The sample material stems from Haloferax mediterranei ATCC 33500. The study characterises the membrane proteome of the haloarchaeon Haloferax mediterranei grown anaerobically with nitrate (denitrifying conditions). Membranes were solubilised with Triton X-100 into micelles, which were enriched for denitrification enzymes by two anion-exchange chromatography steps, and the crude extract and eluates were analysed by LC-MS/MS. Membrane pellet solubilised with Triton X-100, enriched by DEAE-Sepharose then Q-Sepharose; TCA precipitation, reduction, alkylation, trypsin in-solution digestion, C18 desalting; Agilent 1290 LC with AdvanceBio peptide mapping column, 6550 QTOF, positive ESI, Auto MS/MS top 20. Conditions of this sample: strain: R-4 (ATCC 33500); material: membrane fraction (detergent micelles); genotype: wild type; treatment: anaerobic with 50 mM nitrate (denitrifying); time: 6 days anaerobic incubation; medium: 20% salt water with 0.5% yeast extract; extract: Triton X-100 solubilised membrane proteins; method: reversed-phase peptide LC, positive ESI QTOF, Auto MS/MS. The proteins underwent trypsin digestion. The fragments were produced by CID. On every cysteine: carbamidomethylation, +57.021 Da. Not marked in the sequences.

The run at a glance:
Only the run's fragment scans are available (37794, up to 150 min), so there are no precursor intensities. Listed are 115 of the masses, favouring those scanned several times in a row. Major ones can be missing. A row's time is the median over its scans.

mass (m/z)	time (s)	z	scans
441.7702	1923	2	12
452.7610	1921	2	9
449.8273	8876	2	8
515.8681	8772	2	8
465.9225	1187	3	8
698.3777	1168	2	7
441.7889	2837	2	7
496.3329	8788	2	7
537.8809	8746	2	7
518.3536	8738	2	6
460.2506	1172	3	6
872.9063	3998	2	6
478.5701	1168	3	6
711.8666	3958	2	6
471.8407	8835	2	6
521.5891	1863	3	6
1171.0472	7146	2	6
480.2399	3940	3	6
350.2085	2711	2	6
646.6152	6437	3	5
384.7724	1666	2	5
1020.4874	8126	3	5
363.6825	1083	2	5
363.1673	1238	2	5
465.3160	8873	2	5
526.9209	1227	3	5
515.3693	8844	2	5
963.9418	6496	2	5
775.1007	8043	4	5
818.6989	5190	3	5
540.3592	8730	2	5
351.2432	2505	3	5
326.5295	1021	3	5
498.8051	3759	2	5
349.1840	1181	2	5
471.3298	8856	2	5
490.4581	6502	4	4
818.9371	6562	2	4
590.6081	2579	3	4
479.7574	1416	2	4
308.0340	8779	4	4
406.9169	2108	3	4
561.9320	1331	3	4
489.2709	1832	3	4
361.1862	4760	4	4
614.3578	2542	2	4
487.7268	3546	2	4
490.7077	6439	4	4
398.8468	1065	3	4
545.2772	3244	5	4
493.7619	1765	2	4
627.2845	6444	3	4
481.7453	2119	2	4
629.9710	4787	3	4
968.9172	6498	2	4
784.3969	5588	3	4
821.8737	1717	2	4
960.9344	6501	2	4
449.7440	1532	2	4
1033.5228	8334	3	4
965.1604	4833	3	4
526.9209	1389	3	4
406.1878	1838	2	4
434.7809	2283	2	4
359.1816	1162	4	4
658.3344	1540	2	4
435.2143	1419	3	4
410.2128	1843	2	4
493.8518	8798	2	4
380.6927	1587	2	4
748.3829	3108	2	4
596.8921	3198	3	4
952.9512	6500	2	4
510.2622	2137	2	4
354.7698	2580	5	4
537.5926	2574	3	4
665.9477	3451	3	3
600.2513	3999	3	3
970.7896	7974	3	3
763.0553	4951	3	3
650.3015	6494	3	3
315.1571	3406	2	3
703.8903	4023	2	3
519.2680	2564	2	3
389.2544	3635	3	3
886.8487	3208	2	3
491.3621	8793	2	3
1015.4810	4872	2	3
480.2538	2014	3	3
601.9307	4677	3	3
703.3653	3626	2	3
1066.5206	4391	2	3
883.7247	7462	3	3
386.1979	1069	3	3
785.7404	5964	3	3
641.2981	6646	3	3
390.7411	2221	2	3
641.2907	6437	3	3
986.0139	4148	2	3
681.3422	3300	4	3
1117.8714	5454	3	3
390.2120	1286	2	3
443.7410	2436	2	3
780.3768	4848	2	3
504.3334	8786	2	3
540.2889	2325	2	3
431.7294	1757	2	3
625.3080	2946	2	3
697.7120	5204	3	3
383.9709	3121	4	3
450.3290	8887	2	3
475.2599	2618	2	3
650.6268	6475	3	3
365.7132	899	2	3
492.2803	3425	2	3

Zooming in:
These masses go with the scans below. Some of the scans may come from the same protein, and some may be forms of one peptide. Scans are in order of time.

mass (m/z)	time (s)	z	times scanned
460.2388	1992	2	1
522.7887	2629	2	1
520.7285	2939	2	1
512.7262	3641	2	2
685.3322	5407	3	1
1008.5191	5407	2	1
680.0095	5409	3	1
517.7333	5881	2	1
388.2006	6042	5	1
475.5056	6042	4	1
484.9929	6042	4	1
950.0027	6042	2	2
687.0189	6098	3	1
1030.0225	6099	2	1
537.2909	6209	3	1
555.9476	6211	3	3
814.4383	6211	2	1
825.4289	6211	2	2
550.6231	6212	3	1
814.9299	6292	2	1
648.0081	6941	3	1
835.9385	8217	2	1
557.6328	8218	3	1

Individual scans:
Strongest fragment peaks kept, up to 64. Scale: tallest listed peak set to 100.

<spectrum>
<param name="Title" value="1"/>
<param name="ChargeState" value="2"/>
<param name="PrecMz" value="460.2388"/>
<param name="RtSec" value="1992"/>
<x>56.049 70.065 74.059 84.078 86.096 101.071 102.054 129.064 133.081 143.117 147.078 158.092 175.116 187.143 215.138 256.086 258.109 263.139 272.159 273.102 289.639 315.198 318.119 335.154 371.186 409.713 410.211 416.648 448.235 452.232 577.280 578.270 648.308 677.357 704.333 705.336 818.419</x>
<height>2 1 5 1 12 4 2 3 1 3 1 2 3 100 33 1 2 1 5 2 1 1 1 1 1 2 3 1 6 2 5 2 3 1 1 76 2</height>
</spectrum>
Plausible peptides:
* TLGAELCR (0.99)
Fragment annotation:
- 74.06: a1
- 86.10: immonium L/I
- 102.05: immonium E
- 158.09: y1-NH3
- 175.12: y1
- 187.14: a2
- 215.14: b2
- 258.11: GAE internal
- 272.16: b3
- 318.12: y2-NH3
- 335.15: y2
- 409.71: y7++
- 448.24: y3
- 577.28: y4
- 648.31: y5
- 705.34: y6
- 818.42: y7

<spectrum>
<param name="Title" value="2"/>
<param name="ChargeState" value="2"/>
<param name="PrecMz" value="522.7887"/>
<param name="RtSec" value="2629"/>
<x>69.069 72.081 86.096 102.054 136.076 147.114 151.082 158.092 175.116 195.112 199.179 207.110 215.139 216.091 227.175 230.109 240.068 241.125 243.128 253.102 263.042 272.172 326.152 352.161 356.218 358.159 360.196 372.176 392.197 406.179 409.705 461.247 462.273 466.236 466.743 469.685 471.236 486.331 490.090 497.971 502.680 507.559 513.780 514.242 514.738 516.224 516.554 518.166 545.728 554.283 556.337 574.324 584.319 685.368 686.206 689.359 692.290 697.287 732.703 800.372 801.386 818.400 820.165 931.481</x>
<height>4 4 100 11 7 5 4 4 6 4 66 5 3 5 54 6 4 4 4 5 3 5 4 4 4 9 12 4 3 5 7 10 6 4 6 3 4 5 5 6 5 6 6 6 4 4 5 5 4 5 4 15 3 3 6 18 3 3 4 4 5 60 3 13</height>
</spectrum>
Plausible peptides:
* ILEDLTGQR (0.99)
Fragment annotation:
- 86.10: immonium L/I
- 102.05: immonium E
- 158.09: y1-NH3
- 175.12: y1
- 199.18: a2
- 215.14: LT internal
- 227.18: b2
- 356.22: b3
- 358.16: LED internal
- 360.20: y3
- 409.71: y7++
- 461.25: y4
- 471.24: b4
- 513.78: parent-H2O++
- 574.32: y5
- 584.32: b5
- 685.37: b6
- 689.36: y6
- 801.39: y7-NH3
- 818.40: y7
- 931.48: y8

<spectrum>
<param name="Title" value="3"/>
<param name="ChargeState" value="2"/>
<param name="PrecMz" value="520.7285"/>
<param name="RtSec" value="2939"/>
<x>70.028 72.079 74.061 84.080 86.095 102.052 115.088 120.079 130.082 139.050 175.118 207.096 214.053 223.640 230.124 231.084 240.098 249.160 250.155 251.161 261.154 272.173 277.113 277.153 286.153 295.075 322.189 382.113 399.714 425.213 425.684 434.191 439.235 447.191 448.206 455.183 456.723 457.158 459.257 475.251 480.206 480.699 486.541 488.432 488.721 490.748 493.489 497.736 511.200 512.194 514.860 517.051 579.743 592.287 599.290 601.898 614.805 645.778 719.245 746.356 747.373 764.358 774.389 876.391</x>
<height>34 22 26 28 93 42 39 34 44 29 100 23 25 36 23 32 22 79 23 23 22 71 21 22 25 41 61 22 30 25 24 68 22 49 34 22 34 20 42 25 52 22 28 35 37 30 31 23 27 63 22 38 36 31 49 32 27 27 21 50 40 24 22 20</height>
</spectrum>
Plausible peptides:
* M[Oxidation]M[Oxidation]FNYFR (0.90)
Fragment annotation:
- 120.08: immonium F
- 175.12: y1
- 295.08: b2
- 322.19: y2
- 447.19: y6++
- 488.72: parent-CH4SO++
- 512.19: parent-NH3++
- 599.29: y4
- 719.25: b5
- 746.36: y5

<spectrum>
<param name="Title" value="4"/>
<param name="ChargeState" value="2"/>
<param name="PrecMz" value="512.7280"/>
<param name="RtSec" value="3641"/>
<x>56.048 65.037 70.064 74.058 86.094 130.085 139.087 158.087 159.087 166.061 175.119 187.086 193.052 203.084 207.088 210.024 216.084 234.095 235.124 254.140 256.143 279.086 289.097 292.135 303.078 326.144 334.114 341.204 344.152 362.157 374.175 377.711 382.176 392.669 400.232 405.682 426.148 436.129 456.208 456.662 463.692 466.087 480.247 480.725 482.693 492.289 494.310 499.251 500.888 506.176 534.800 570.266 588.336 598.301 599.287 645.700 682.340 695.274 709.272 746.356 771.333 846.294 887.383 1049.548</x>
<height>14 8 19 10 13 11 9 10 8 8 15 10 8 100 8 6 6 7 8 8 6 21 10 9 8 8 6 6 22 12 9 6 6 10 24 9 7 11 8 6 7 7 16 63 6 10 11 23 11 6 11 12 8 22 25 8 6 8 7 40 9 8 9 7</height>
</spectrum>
Relative to scan 3, this peptide measures about 16.00 Da lighter. The peaks in common include that scan's y1, y4 and y5.
Plausible peptides:
* M[Oxidation]MFNYFR (0.50)
* MM[Oxidation]FNYFR (0.40)
Localization is not certain.
Fragment annotation (first sequence):
- 175.12: y1
- 279.09: b2
- 426.15: b3
- 599.29: y4
- 746.36: y5

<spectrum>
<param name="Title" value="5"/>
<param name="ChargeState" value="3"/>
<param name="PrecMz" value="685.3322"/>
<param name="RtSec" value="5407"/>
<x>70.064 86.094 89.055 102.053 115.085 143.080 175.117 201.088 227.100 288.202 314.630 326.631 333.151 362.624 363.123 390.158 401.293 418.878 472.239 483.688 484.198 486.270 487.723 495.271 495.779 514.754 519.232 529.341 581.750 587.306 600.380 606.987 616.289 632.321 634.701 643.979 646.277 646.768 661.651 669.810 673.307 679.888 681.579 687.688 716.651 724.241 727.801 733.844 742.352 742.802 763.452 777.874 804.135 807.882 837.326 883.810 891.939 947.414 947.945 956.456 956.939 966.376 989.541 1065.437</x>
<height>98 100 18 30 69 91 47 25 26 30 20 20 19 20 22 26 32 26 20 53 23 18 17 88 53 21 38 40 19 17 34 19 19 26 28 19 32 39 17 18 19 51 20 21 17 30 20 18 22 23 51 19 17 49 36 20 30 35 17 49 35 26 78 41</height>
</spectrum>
Plausible peptides:
* AAEDLADIEVPEYAQIIR with a calcium ion in place of two protons (+37.947 Da) (unlocalised) (0.90)
Fragment annotation:
- 70.06: immonium P
- 86.09: immonium L/I
- 102.05: immonium E
- 115.09: a2
- 143.08: b2
- 175.12: y1
- 227.10: PE internal
- 288.20: y2
- 401.29: y3
- 486.27: y8-H2O++
- 495.27: y8++
- 529.34: y4
- 600.38: y5
- 661.65: y17+++
- 724.24: b7
- 733.84: y12-NH3++
- 742.35: y12++
- 763.45: y6
- 777.87: y13++
- 837.33: b8
- 891.94: y15++
- 947.95: y16-NH3++
- 956.46: y16++
- 966.38: b9
- 989.54: y8
- 1065.44: b10

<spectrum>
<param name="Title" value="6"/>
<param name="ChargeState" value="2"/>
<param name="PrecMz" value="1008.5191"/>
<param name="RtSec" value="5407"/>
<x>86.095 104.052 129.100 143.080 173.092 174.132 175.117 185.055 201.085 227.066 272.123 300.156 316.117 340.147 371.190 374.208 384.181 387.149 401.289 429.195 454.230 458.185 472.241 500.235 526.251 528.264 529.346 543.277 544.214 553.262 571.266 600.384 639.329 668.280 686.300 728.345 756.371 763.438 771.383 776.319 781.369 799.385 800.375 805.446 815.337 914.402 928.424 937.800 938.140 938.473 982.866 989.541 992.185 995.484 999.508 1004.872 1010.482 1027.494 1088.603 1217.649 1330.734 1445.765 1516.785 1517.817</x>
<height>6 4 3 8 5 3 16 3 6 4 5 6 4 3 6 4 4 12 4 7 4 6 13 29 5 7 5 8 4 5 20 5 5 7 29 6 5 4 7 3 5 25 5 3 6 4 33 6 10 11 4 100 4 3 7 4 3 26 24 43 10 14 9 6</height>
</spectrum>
Compared with scan 5, this peptide measures about 37.95 Da lighter. Recurring here: scan 5's b2, y1, y3, y4, y5, y6 and y8. Shifted by that mass: scan 5's b7 to 686.30, b8 to 799.39, b9 to 928.42, b10 to 1027.49.
Plausible peptides:
* AAEDLADIEVPEYAQIIR (0.99)
Fragment annotation:
- 86.10: immonium L/I
- 143.08: b2
- 173.09: AE-CO internal
- 175.12: y1
- 201.09: AE internal
- 272.12: b3
- 300.16: DLA internal
- 387.15: b4
- 401.29: y3
- 429.20: AEDL internal
- 472.24: a5
- 500.24: b5
- 529.35: y4
- 543.28: a6
- 553.26: b6-H2O
- 571.27: b6
- 600.38: y5
- 668.28: b7-H2O
- 686.30: b7
- 763.44: y6
- 771.38: a8
- 781.37: b8-H2O
- 799.39: b8
- 928.42: b9
- 989.54: y8
- 999.51: parent-H2O++
- 1027.49: b10
- 1088.60: y9
- 1217.65: y10
- 1330.73: y11
- 1445.77: y12
- 1516.79: y13

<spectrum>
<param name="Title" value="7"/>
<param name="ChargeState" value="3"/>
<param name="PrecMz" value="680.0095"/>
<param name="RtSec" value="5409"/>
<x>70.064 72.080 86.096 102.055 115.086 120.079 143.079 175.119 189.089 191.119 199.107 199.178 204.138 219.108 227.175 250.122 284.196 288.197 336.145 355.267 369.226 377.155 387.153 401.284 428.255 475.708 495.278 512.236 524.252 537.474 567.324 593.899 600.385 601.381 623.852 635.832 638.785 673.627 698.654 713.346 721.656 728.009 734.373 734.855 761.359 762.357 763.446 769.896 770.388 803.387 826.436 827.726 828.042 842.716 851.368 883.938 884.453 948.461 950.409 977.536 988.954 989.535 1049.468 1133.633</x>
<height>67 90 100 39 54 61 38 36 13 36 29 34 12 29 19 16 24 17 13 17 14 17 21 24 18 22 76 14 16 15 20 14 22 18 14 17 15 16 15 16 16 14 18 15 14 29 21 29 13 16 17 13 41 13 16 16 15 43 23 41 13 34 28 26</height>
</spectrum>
Compared with scan 6, the neutral mass is about 21.98 Da heavier. Shared peaks include scan 6's b2, b4, y1, y3, y5, y6 and y8. Moved by the same mass: that scan's b9 to 950.41, b10 to 1049.47.
Plausible peptides:
* AAEDLADIEVPEYAQIIR with a sodium ion in place of a proton (+21.982 Da); the site is not settled (0.90)
Fragment annotation:
- 70.06: immonium P
- 72.08: immonium V
- 86.10: immonium L/I
- 102.06: immonium E
- 115.09: a2
- 143.08: b2
- 175.12: y1
- 199.18: II-CO internal
- 227.18: II internal
- 387.15: b4
- 401.28: y3
- 495.28: y8++
- 600.39: y5
- 734.37: y12++
- 763.45: y6
- 769.90: y13++
- 826.44: y14++
- 883.94: y15++
- 948.46: y16++
- 950.41: b9
- 989.54: y8
- 1049.47: b10

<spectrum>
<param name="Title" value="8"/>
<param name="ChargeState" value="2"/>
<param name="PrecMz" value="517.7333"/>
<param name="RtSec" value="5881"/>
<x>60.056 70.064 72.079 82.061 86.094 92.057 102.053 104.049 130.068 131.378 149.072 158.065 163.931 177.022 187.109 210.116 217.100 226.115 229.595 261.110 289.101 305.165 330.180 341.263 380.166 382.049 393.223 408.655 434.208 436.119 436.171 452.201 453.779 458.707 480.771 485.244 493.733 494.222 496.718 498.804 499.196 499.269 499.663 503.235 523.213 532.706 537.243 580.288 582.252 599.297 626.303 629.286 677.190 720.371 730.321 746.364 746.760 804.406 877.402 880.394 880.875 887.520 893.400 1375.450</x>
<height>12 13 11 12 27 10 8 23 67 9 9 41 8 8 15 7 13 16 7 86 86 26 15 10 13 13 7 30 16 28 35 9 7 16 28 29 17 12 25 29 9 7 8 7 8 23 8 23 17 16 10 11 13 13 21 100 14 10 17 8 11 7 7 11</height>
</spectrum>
Plausible peptides:
* [Delta:H(2)C(2)]-MMFNYFR (0.90)
Fragment annotation:
- 130.07: a1
- 158.07: b1
- 261.11: a2
- 289.10: b2
- 305.17: y2-NH3
- 436.17: b3
- 485.24: y3
- 599.30: y4
- 746.36: y5
- 877.40: y6

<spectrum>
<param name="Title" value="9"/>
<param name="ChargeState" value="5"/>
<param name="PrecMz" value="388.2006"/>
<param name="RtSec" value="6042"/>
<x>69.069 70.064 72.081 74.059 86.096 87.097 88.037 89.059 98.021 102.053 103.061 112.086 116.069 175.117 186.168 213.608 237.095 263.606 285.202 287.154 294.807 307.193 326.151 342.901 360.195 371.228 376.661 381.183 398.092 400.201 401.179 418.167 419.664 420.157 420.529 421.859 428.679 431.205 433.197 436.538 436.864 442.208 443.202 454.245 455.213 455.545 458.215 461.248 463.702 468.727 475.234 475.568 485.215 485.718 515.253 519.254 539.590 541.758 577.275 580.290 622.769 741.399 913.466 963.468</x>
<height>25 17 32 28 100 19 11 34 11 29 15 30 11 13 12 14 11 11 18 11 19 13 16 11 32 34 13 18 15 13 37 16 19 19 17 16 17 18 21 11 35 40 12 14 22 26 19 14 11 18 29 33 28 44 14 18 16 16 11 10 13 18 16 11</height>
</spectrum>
Plausible peptides:
* DREIVQNILEDLTGQR, carrying a potassium ion in place of a proton (+37.956 Da) at an undetermined site (0.45)
* DRELVQNILEDLTGQR with a potassium ion in place of a proton (+37.956 Da); the site is not settled (0.45)
Leucine and isoleucine cannot be told apart here.
Fragment annotation (first sequence):
- 72.08: immonium V
- 74.06: immonium T
- 86.10: immonium L/I
- 88.04: a1
- 102.05: immonium E
- 112.09: immonium R-NH3
- 175.12: y1
- 360.20: y3
- 401.18: b3
- 420.16: y7-NH3++
- 428.68: y7++
- 461.25: y4
- 485.22: y8++
- 541.76: y9++
- 741.40: b6

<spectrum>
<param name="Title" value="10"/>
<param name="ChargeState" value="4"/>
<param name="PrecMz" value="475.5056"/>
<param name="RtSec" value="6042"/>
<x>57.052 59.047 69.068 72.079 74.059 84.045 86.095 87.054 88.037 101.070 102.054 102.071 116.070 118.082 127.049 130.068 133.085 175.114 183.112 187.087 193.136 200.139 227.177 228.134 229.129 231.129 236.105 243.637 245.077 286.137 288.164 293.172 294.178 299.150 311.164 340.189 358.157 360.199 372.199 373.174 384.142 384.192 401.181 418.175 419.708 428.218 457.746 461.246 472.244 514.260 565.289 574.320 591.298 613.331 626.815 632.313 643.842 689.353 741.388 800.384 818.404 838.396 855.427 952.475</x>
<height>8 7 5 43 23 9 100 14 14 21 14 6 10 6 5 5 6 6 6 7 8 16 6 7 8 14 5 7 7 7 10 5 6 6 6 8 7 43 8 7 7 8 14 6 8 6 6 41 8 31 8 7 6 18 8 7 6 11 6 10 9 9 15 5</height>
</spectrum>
Relative to scan 2, this peptide measures about 854.43 Da heavier. Recurring here: that scan's y3, y4, y5, y6 and y7.
Plausible peptides:
* DREIVQNILEDLTGQR (0.60)
* DRELVQNILEDLTGQR (0.40)
Leucine and isoleucine cannot be told apart here.
Fragment annotation (first sequence):
- 72.08: immonium V
- 74.06: immonium T
- 84.05: immonium E-H2O
- 86.10: immonium L/I
- 101.07: immonium Q
- 102.05: immonium E
- 200.14: VQ-CO internal
- 227.18: IL internal
- 228.13: VQ internal
- 231.13: y4++
- 245.08: ED internal
- 360.20: y3
- 401.18: b3
- 419.71: b7-NH3++
- 428.22: b7++
- 461.25: y4
- 514.26: b4
- 574.32: y5
- 613.33: b5
- 643.84: y11++
- 689.35: y6
- 741.39: b6
- 800.38: y7-H2O
- 818.40: y7
- 838.40: b7-NH3
- 855.43: b7

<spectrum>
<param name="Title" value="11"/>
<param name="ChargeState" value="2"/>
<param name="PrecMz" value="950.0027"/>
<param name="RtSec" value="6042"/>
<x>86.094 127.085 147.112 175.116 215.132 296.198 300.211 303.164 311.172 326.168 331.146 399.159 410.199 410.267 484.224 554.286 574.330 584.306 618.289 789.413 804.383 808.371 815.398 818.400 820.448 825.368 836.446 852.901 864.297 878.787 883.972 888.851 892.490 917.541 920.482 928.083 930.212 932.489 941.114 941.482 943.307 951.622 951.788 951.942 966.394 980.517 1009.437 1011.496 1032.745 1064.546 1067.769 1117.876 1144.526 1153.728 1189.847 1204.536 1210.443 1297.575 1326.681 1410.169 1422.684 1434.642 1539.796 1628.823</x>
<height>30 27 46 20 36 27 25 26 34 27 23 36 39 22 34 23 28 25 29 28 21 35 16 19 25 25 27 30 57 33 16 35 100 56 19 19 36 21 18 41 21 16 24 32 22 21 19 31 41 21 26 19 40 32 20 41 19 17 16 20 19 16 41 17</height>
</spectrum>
Compared with scan 2, the neutral mass is about 854.43 Da heavier. Shared peaks include that scan's y1, y5 and y7. Moved by the same mass: scan 2's b6 to 1539.80 (b13 here).
Plausible peptides:
* DREIVQNILEDLTGQR (0.55)
* DRELVQNILEDLTGQR (0.35)
Leucine and isoleucine cannot be told apart here.
Fragment annotation (first sequence):
- 86.09: immonium L/I
- 175.12: y1
- 574.33: y5
- 818.40: y7
- 883.97: y15-NH3++
- 892.49: y15++
- 941.48: parent-NH3++
- 1539.80: b13

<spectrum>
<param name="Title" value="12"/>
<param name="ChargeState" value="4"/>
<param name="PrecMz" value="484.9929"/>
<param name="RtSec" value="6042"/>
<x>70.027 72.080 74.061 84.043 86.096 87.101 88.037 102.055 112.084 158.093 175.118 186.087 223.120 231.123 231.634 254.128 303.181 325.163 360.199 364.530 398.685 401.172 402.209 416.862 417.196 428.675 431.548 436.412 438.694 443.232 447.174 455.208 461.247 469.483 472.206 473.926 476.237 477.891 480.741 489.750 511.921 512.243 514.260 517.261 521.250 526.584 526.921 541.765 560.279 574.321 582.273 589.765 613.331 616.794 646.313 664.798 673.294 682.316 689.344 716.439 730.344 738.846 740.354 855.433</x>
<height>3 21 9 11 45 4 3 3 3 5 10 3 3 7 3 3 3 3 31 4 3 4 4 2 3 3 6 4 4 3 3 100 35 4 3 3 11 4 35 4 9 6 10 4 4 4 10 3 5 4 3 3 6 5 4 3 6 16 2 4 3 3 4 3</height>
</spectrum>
Plausible peptides:
* DREIVQNILEDLTGQR with a calcium ion in place of two protons (+37.947 Da) (unlocalised) (0.45)
* DRELVQNILEDLTGQR with a calcium ion in place of two protons (+37.947 Da); the site is not settled (0.45)
Leucine and isoleucine cannot be told apart here.
Fragment annotation (first sequence):
- 72.08: immonium V
- 74.06: immonium T
- 84.04: immonium E-H2O
- 86.10: immonium L/I
- 87.10: immonium L/I M+1
- 102.06: immonium E
- 158.09: y1-NH3
- 175.12: y1
- 186.09: GQ internal
- 231.12: y4++
- 254.13: b2-H2O
- 303.18: y2
- 360.20: y3
- 401.17: b3
- 428.68: y7++
- 443.23: y4-H2O
- 461.25: y4
- 480.74: parent-NH3++++
- 514.26: b4
- 541.77: y9++
- 574.32: y5
- 613.33: b5
- 646.31: parent+++
- 673.29: b11-H2O++
- 682.32: b11++
- 730.34: b12-NH3++
- 738.85: b12++
- 855.43: b7

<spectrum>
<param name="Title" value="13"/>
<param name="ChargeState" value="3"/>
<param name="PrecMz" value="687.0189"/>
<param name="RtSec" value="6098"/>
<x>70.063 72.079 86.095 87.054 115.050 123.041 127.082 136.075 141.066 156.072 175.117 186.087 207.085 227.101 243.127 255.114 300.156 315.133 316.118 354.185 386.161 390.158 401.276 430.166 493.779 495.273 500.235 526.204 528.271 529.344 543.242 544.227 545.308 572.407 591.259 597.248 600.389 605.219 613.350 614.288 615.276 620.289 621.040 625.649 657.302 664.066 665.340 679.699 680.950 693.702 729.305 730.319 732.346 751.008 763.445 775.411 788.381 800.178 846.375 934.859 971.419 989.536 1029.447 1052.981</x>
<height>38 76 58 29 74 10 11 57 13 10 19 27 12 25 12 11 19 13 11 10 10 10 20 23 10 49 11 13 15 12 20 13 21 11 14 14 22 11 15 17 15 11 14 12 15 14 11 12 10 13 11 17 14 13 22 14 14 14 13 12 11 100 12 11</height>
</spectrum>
Compared with scan 6, this peptide measures about 43.01 Da heavier. Recurring here: scan 6's y1, y4, y5, y6 and y8. Shifted by that mass: that scan's b2 to 186.09, b3 to 315.13, b5 to 543.24, b6 to 614.29, b7 to 729.31.
Plausible peptides:
* [Carbamyl]-AAEDLADIEVPEYAQIIR (0.85)
Fragment annotation:
- 70.06: immonium P
- 72.08: immonium V
- 86.10: immonium L/I
- 87.05: a1
- 115.05: b1
- 136.08: immonium Y
- 175.12: y1
- 186.09: b2
- 227.10: PE internal
- 300.16: DLA internal
- 315.13: b3
- 495.27: y8++
- 529.34: y4
- 543.24: b5
- 600.39: y5
- 614.29: b6
- 729.31: b7
- 763.45: y6
- 971.42: b9
- 989.54: y8

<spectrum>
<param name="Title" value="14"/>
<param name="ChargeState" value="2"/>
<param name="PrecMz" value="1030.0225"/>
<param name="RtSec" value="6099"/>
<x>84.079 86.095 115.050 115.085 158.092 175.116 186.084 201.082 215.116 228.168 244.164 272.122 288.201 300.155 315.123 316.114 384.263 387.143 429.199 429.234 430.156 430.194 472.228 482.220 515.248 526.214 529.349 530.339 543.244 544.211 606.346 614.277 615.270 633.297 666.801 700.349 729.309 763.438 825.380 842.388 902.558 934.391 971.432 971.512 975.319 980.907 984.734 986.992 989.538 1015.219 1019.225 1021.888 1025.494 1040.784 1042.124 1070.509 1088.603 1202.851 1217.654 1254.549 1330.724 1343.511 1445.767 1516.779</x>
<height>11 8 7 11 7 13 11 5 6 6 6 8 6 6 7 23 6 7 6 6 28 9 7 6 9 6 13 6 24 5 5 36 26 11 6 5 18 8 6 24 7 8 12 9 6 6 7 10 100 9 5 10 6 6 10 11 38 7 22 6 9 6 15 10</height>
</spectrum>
The same neutral mass as scan 13, in a different charge state and at about the same time. The peaks in common include scan 13's b5, b6, b7, b9, y1, y4, y6 and y8.
Plausible peptides:
* [Carbamyl]-AAEDLADIEVPEYAQIIR (0.85)
Fragment annotation:
- 86.10: immonium L/I
- 115.05: b1
- 158.09: a2
- 175.12: y1
- 186.08: b2
- 288.20: y2
- 300.16: DLA internal
- 316.11: AED internal
- 384.26: y3-NH3
- 429.20: AEDL internal
- 430.16: b4
- 515.25: a5
- 529.35: y4
- 543.24: b5
- 614.28: b6
- 729.31: b7
- 763.44: y6
- 842.39: b8
- 971.43: b9
- 971.51: y8-H2O
- 989.54: y8
- 1070.51: b10
- 1088.60: y9
- 1217.65: y10
- 1330.72: y11
- 1445.77: y12
- 1516.78: y13

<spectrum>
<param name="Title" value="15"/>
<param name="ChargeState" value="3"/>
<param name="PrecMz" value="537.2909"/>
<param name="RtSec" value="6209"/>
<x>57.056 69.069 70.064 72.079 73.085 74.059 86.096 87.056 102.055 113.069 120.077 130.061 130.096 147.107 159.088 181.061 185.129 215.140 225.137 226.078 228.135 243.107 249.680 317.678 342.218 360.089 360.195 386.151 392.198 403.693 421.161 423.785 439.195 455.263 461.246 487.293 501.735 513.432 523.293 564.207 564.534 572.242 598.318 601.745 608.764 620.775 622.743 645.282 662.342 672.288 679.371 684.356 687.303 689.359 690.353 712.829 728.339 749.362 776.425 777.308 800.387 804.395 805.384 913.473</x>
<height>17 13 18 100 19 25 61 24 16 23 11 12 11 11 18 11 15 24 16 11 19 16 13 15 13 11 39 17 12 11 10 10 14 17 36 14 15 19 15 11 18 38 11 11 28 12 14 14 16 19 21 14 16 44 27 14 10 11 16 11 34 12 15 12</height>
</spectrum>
Plausible peptides:
* EIVQNILE[Dehydrated]DLTGQR (0.20)
* ELVQNILE[Dehydrated]DLTGQR (0.20)
Leucine and isoleucine cannot be told apart here.
Fragment annotation (first sequence):
- 72.08: immonium V
- 74.06: immonium T
- 86.10: immonium L/I
- 87.06: immonium N
- 102.06: a1
- 215.14: a2
- 360.20: y3
- 455.26: IVQN internal
- 461.25: y4
- 679.37: b6-H2O
- 684.36: y12++
- 689.36: y6
- 800.39: y7
- 913.47: y8

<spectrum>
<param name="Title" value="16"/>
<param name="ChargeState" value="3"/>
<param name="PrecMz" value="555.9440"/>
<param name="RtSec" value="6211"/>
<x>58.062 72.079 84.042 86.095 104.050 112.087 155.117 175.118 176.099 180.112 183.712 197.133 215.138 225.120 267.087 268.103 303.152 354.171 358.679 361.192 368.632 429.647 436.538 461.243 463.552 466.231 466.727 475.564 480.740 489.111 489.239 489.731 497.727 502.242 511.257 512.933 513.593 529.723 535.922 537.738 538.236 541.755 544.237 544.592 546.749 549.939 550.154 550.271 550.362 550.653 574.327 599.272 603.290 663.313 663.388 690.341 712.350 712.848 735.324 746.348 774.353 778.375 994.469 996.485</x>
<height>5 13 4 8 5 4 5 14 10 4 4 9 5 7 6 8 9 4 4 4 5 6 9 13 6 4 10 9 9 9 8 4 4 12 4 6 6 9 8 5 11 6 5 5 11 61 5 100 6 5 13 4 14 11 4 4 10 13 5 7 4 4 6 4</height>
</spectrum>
Plausible peptides:
* EIVQNILEDLTGQR and a calcium ion in place of two protons (+37.947 Da), position not fixed by the fragments (0.20)
* ELVQNILEDLTGQR, carrying a calcium ion in place of two protons (+37.947 Da) at an undetermined site (0.20)
Leucine and isoleucine cannot be told apart here.
Fragment annotation (first sequence):
- 72.08: immonium V
- 86.10: immonium L/I
- 112.09: immonium R-NH3
- 175.12: y1
- 215.14: a2
- 225.12: b2-H2O
- 461.24: y4
- 541.76: y9++
- 549.94: parent-H2O+++
- 550.27: parent-NH3+++
- 574.33: y5
- 712.35: y12++
- 712.85: y12++ M+1

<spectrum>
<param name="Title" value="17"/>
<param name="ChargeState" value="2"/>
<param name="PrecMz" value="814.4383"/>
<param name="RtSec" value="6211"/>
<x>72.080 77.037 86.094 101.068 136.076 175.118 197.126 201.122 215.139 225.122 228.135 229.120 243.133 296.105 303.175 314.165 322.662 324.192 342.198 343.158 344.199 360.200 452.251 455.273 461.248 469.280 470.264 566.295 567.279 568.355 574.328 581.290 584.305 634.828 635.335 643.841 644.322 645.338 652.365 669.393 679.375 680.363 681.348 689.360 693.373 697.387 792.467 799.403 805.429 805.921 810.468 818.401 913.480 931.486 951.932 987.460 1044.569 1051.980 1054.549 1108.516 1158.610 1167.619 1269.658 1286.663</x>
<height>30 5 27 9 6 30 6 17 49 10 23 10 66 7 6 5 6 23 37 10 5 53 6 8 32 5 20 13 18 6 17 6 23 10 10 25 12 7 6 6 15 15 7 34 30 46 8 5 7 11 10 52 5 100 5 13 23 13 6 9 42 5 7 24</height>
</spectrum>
Compared with scan 2, this peptide measures about 583.30 Da heavier. Shared peaks include scan 2's y1, y3, y4, y5, y6, y7 and y8. Shifted by that mass: scan 2's b2 to 810.47 (b7 here), b4 to 1054.55 (b9 here), b5 to 1167.62 (b10 here).
Plausible peptides:
* EIVQNILEDLTGQR (0.60)
* ELVQNILEDLTGQR (0.40)
Leucine and isoleucine cannot be told apart here.
Fragment annotation (first sequence):
- 72.08: immonium V
- 86.09: immonium L/I
- 175.12: y1
- 201.12: DL-CO internal
- 215.14: a2
- 225.12: b2-H2O
- 228.14: VQ internal
- 229.12: DL internal
- 243.13: b2
- 303.18: y2
- 324.19: b3-H2O
- 342.20: b3
- 360.20: y3
- 452.25: b4-H2O
- 461.25: y4
- 469.28: QNIL internal
- 470.26: b4
- 566.30: b5-H2O
- 567.28: b5-NH3
- 574.33: y5
- 584.31: b5
- 634.83: y11-H2O++
- 635.34: y11-NH3++
- 643.84: y11++
- 669.39: a6
- 679.38: b6-H2O
- 680.36: b6-NH3
- 689.36: y6
- 693.37: y12++
- 697.39: b6
- 792.47: b7-H2O
- 805.43: parent-H2O++
- 805.92: parent-NH3++
- 810.47: b7
- 818.40: y7
- 913.48: y8-H2O
- 931.49: y8
- 1044.57: y9
- 1054.55: b9
- 1158.61: y10
- 1167.62: b10
- 1269.66: y11-NH3
- 1286.66: y11

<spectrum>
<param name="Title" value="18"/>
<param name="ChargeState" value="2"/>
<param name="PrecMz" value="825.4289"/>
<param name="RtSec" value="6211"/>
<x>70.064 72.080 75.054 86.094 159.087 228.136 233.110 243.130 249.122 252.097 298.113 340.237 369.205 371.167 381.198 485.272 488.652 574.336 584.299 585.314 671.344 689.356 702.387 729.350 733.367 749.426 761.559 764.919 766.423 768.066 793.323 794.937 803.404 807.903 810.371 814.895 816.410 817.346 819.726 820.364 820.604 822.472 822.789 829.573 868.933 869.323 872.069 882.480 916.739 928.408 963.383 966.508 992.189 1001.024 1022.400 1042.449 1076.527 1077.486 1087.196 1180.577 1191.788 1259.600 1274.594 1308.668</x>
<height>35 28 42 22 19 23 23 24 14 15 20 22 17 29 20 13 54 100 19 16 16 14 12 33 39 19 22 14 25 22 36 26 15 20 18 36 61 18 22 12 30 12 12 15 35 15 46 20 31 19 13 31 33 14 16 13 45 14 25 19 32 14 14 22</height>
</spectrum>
Plausible peptides: no reliable match

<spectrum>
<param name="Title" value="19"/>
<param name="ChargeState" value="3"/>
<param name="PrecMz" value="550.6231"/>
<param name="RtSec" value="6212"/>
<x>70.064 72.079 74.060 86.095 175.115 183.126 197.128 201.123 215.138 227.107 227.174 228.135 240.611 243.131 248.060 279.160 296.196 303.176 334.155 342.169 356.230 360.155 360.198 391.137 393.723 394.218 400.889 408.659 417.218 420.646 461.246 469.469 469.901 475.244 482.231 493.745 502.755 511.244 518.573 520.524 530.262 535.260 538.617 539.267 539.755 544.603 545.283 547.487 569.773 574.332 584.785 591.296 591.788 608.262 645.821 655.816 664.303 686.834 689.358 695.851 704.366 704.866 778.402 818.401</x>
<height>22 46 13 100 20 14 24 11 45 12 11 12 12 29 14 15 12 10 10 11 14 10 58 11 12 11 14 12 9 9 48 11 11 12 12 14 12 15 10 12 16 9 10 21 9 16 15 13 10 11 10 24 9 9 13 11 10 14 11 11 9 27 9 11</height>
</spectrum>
Plausible peptides:
* EIVQNILEDLTGQR and a sodium ion in place of a proton (+21.982 Da), position not fixed by the fragments (0.20)
* ELVQNILEDLTGQR, carrying a sodium ion in place of a proton (+21.982 Da) at an undetermined site (0.20)
Leucine and isoleucine cannot be told apart here.
Fragment annotation (first sequence):
- 72.08: immonium V
- 74.06: immonium T
- 86.10: immonium L/I
- 215.14: a2
- 243.13: b2
- 279.16: y5-NH3++
- 303.18: y2
- 360.20: y3
- 461.25: y4
- 574.33: y5
- 645.82: y11-H2O++
- 689.36: y6
- 695.85: y12-NH3++
- 704.37: y12++

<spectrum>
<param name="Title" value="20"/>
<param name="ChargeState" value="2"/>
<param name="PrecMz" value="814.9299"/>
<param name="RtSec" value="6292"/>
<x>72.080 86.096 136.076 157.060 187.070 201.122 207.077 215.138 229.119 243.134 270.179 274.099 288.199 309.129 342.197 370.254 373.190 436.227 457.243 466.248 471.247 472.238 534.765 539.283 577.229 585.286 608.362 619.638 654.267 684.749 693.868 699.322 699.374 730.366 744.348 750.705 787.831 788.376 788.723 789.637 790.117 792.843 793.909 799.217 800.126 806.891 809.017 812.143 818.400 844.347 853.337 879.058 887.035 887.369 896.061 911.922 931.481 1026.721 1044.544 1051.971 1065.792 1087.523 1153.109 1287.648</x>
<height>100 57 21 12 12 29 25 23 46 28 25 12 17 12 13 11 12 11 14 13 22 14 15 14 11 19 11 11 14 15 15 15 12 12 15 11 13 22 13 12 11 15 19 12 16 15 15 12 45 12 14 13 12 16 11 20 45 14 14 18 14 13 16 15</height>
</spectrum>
Plausible peptides:
* EIVQ[Deamidated]NILEDLTGQR (0.10)
* ELVQ[Deamidated]NILEDLTGQR (0.10)
* EIVQN[Deamidated]ILEDLTGQR (0.10)
Fragment annotation (first sequence):
- 72.08: immonium V
- 86.10: immonium L/I
- 215.14: a2
- 243.13: b2
- 342.20: b3
- 457.24: y8-H2O++
- 466.25: y8++
- 471.25: b4
- 585.29: b5
- 693.87: y12++
- 818.40: y7
- 931.48: y8
- 1287.65: y11

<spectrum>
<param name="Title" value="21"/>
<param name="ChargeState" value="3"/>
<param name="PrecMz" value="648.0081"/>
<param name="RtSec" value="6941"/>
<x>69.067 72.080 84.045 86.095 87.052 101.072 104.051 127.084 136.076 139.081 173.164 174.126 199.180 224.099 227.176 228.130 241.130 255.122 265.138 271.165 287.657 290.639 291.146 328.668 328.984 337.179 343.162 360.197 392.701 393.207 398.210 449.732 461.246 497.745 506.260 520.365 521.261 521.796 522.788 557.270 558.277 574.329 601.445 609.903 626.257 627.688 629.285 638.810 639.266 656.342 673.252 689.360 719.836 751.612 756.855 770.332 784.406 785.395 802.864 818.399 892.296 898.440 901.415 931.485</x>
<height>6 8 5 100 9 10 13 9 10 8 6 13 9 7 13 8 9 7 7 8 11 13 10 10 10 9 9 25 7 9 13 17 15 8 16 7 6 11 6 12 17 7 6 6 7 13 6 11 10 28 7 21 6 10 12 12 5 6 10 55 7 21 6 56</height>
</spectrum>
Plausible peptides:
* [Carbamyl]-DREIVQNILEDLTGQR (0.35)
* [Carbamyl]-DRELVQNILEDLTGQR (0.35)
Leucine and isoleucine cannot be told apart here.
Fragment annotation (first sequence):
- 72.08: immonium V
- 84.05: immonium E-H2O
- 86.10: immonium L/I
- 101.07: immonium Q
- 199.18: IL-CO internal
- 227.18: IL internal
- 328.67: b5++
- 360.20: y3
- 392.70: b6++
- 461.25: y4
- 497.75: b8-NH3++
- 506.26: b8++
- 522.79: y9++
- 557.27: b4
- 574.33: y5
- 656.34: b5
- 689.36: y6
- 784.41: b6
- 818.40: y7
- 898.44: b7
- 931.49: y8

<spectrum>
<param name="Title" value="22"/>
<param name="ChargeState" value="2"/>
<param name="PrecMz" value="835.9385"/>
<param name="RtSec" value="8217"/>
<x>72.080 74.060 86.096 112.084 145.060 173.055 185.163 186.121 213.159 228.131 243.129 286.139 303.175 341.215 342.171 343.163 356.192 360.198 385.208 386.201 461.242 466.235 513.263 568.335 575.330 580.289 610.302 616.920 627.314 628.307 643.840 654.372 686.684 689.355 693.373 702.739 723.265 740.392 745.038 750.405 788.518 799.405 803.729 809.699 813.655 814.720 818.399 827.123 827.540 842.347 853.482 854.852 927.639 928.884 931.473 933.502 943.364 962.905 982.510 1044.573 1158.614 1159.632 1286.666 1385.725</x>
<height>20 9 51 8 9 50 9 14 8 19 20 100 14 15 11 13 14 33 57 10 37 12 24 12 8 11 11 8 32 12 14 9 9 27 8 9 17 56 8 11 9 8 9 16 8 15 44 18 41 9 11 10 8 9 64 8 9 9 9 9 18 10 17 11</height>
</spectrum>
Plausible peptides:
* [Carbamyl]-EIVQNILEDLTGQR (0.45)
* [Carbamyl]-ELVQNILEDLTGQR (0.45)
Leucine and isoleucine cannot be told apart here.
Fragment annotation (first sequence):
- 72.08: immonium V
- 74.06: immonium T
- 86.10: immonium L/I
- 145.06: a1
- 173.06: b1
- 185.16: IV-CO internal
- 213.16: IV internal
- 228.13: VQ internal
- 286.14: b2
- 303.18: y2
- 341.22: IVQ internal
- 356.19: QNI internal
- 360.20: y3
- 385.21: b3
- 461.24: y4
- 513.26: b4
- 627.31: b5
- 643.84: y11++
- 689.36: y6
- 693.37: y12++
- 740.39: b6
- 818.40: y7
- 853.48: b7
- 931.47: y8
- 982.51: b8
- 1044.57: y9
- 1158.61: y10
- 1286.67: y11
- 1385.73: y12

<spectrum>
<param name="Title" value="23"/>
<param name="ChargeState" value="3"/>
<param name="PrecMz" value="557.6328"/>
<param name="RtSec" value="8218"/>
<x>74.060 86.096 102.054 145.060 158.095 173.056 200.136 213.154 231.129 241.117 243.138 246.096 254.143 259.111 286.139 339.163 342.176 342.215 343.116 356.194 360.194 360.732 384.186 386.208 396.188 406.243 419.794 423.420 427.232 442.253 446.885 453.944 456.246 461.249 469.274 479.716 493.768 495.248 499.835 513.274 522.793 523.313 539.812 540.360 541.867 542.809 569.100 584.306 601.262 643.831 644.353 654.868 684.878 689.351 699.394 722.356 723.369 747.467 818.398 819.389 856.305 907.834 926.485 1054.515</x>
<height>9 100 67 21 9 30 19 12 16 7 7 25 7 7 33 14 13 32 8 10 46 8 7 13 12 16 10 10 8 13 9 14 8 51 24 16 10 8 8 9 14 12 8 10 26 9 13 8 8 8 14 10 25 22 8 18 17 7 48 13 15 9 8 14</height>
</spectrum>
Plausible peptides:
* [Carbamyl]-EIVQNILEDLTGQR (0.45)
* [Carbamyl]-ELVQNILEDLTGQR (0.45)
Leucine and isoleucine cannot be told apart here.
Fragment annotation (first sequence):
- 74.06: immonium T
- 86.10: immonium L/I
- 102.05: immonium E
- 145.06: a1
- 158.10: y1-NH3
- 173.06: b1
- 231.13: y4++
- 286.14: b2
- 342.18: VQN internal
- 356.19: QNI internal
- 360.19: y3
- 461.25: y4
- 469.27: QNIL internal
- 495.25: b4-H2O
- 513.27: b4
- 522.79: y9++
- 643.83: y11++
- 689.35: y6
- 723.37: b6-NH3
- 818.40: y7

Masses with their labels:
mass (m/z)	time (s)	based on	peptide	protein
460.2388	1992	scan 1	TLGAELCR	nuoCD
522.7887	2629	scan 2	ILEDLTGQR	nuoCD
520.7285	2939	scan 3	M[Oxidation]M[Oxidation]FNYFR	nuoCD
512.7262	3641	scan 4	M[Oxidation]MFNYFR (site uncertain)	nuoCD
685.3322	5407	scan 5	AAEDLADIEVPEYAQIIR plus a calcium ion in place of two protons (+37.947 Da), site not determined	nuoCD
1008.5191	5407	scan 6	AAEDLADIEVPEYAQIIR	nuoCD
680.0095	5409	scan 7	AAEDLADIEVPEYAQIIR with a sodium ion in place of a proton (+21.982 Da); the site is not settled	nuoCD
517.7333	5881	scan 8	[Delta:H(2)C(2)]-MMFNYFR	nuoCD
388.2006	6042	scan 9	DREIVQNILEDLTGQR + a potassium ion in place of a proton (+37.956 Da) (site open) (I or L uncertain)	nuoCD
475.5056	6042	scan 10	DREIVQNILEDLTGQR (I or L uncertain)	nuoCD
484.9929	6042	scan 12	DREIVQNILEDLTGQR + a calcium ion in place of two protons (+37.947 Da) (site open) (I or L uncertain)	nuoCD
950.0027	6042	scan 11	DREIVQNILEDLTGQR (I or L uncertain)	nuoCD
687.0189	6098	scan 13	[Carbamyl]-AAEDLADIEVPEYAQIIR	nuoCD
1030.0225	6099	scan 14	[Carbamyl]-AAEDLADIEVPEYAQIIR	nuoCD
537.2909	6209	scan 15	EIVQNILE[Dehydrated]DLTGQR (only a guess)	nuoCD, if the peptide is right
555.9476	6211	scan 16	EIVQNILEDLTGQR with a calcium ion in place of two protons (+37.947 Da); the site is not settled (only a guess)	nuoCD, if the peptide is right
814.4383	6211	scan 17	EIVQNILEDLTGQR (I or L uncertain)	nuoCD
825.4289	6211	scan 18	not assigned	-
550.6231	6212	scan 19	EIVQNILEDLTGQR and a sodium ion in place of a proton (+21.982 Da), position not fixed by the fragments (only a guess)	nuoCD, if the peptide is right
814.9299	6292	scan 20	EIVQ[Deamidated]NILEDLTGQR (only a guess)	nuoCD, if the peptide is right
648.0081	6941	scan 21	[Carbamyl]-DREIVQNILEDLTGQR (only a guess)	nuoCD, if the peptide is right
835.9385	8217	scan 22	[Carbamyl]-EIVQNILEDLTGQR (I or L uncertain)	nuoCD
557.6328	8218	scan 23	[Carbamyl]-EIVQNILEDLTGQR (I or L uncertain)	nuoCD

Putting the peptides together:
- Scans 1, 2, 3, 4, 5, 6, 7, 8, 9, 10, 11, 12, 13, 14, 17, 22 and 23: 6 peptides of NADH dehydrogenase, subunit CD (Ubiquinone) (nuoCD, I3R386). These scans cover residues 262-287 and 316-338 of its 557 residues. Scans 15, 16, 19, 20 and 21 may belong here too.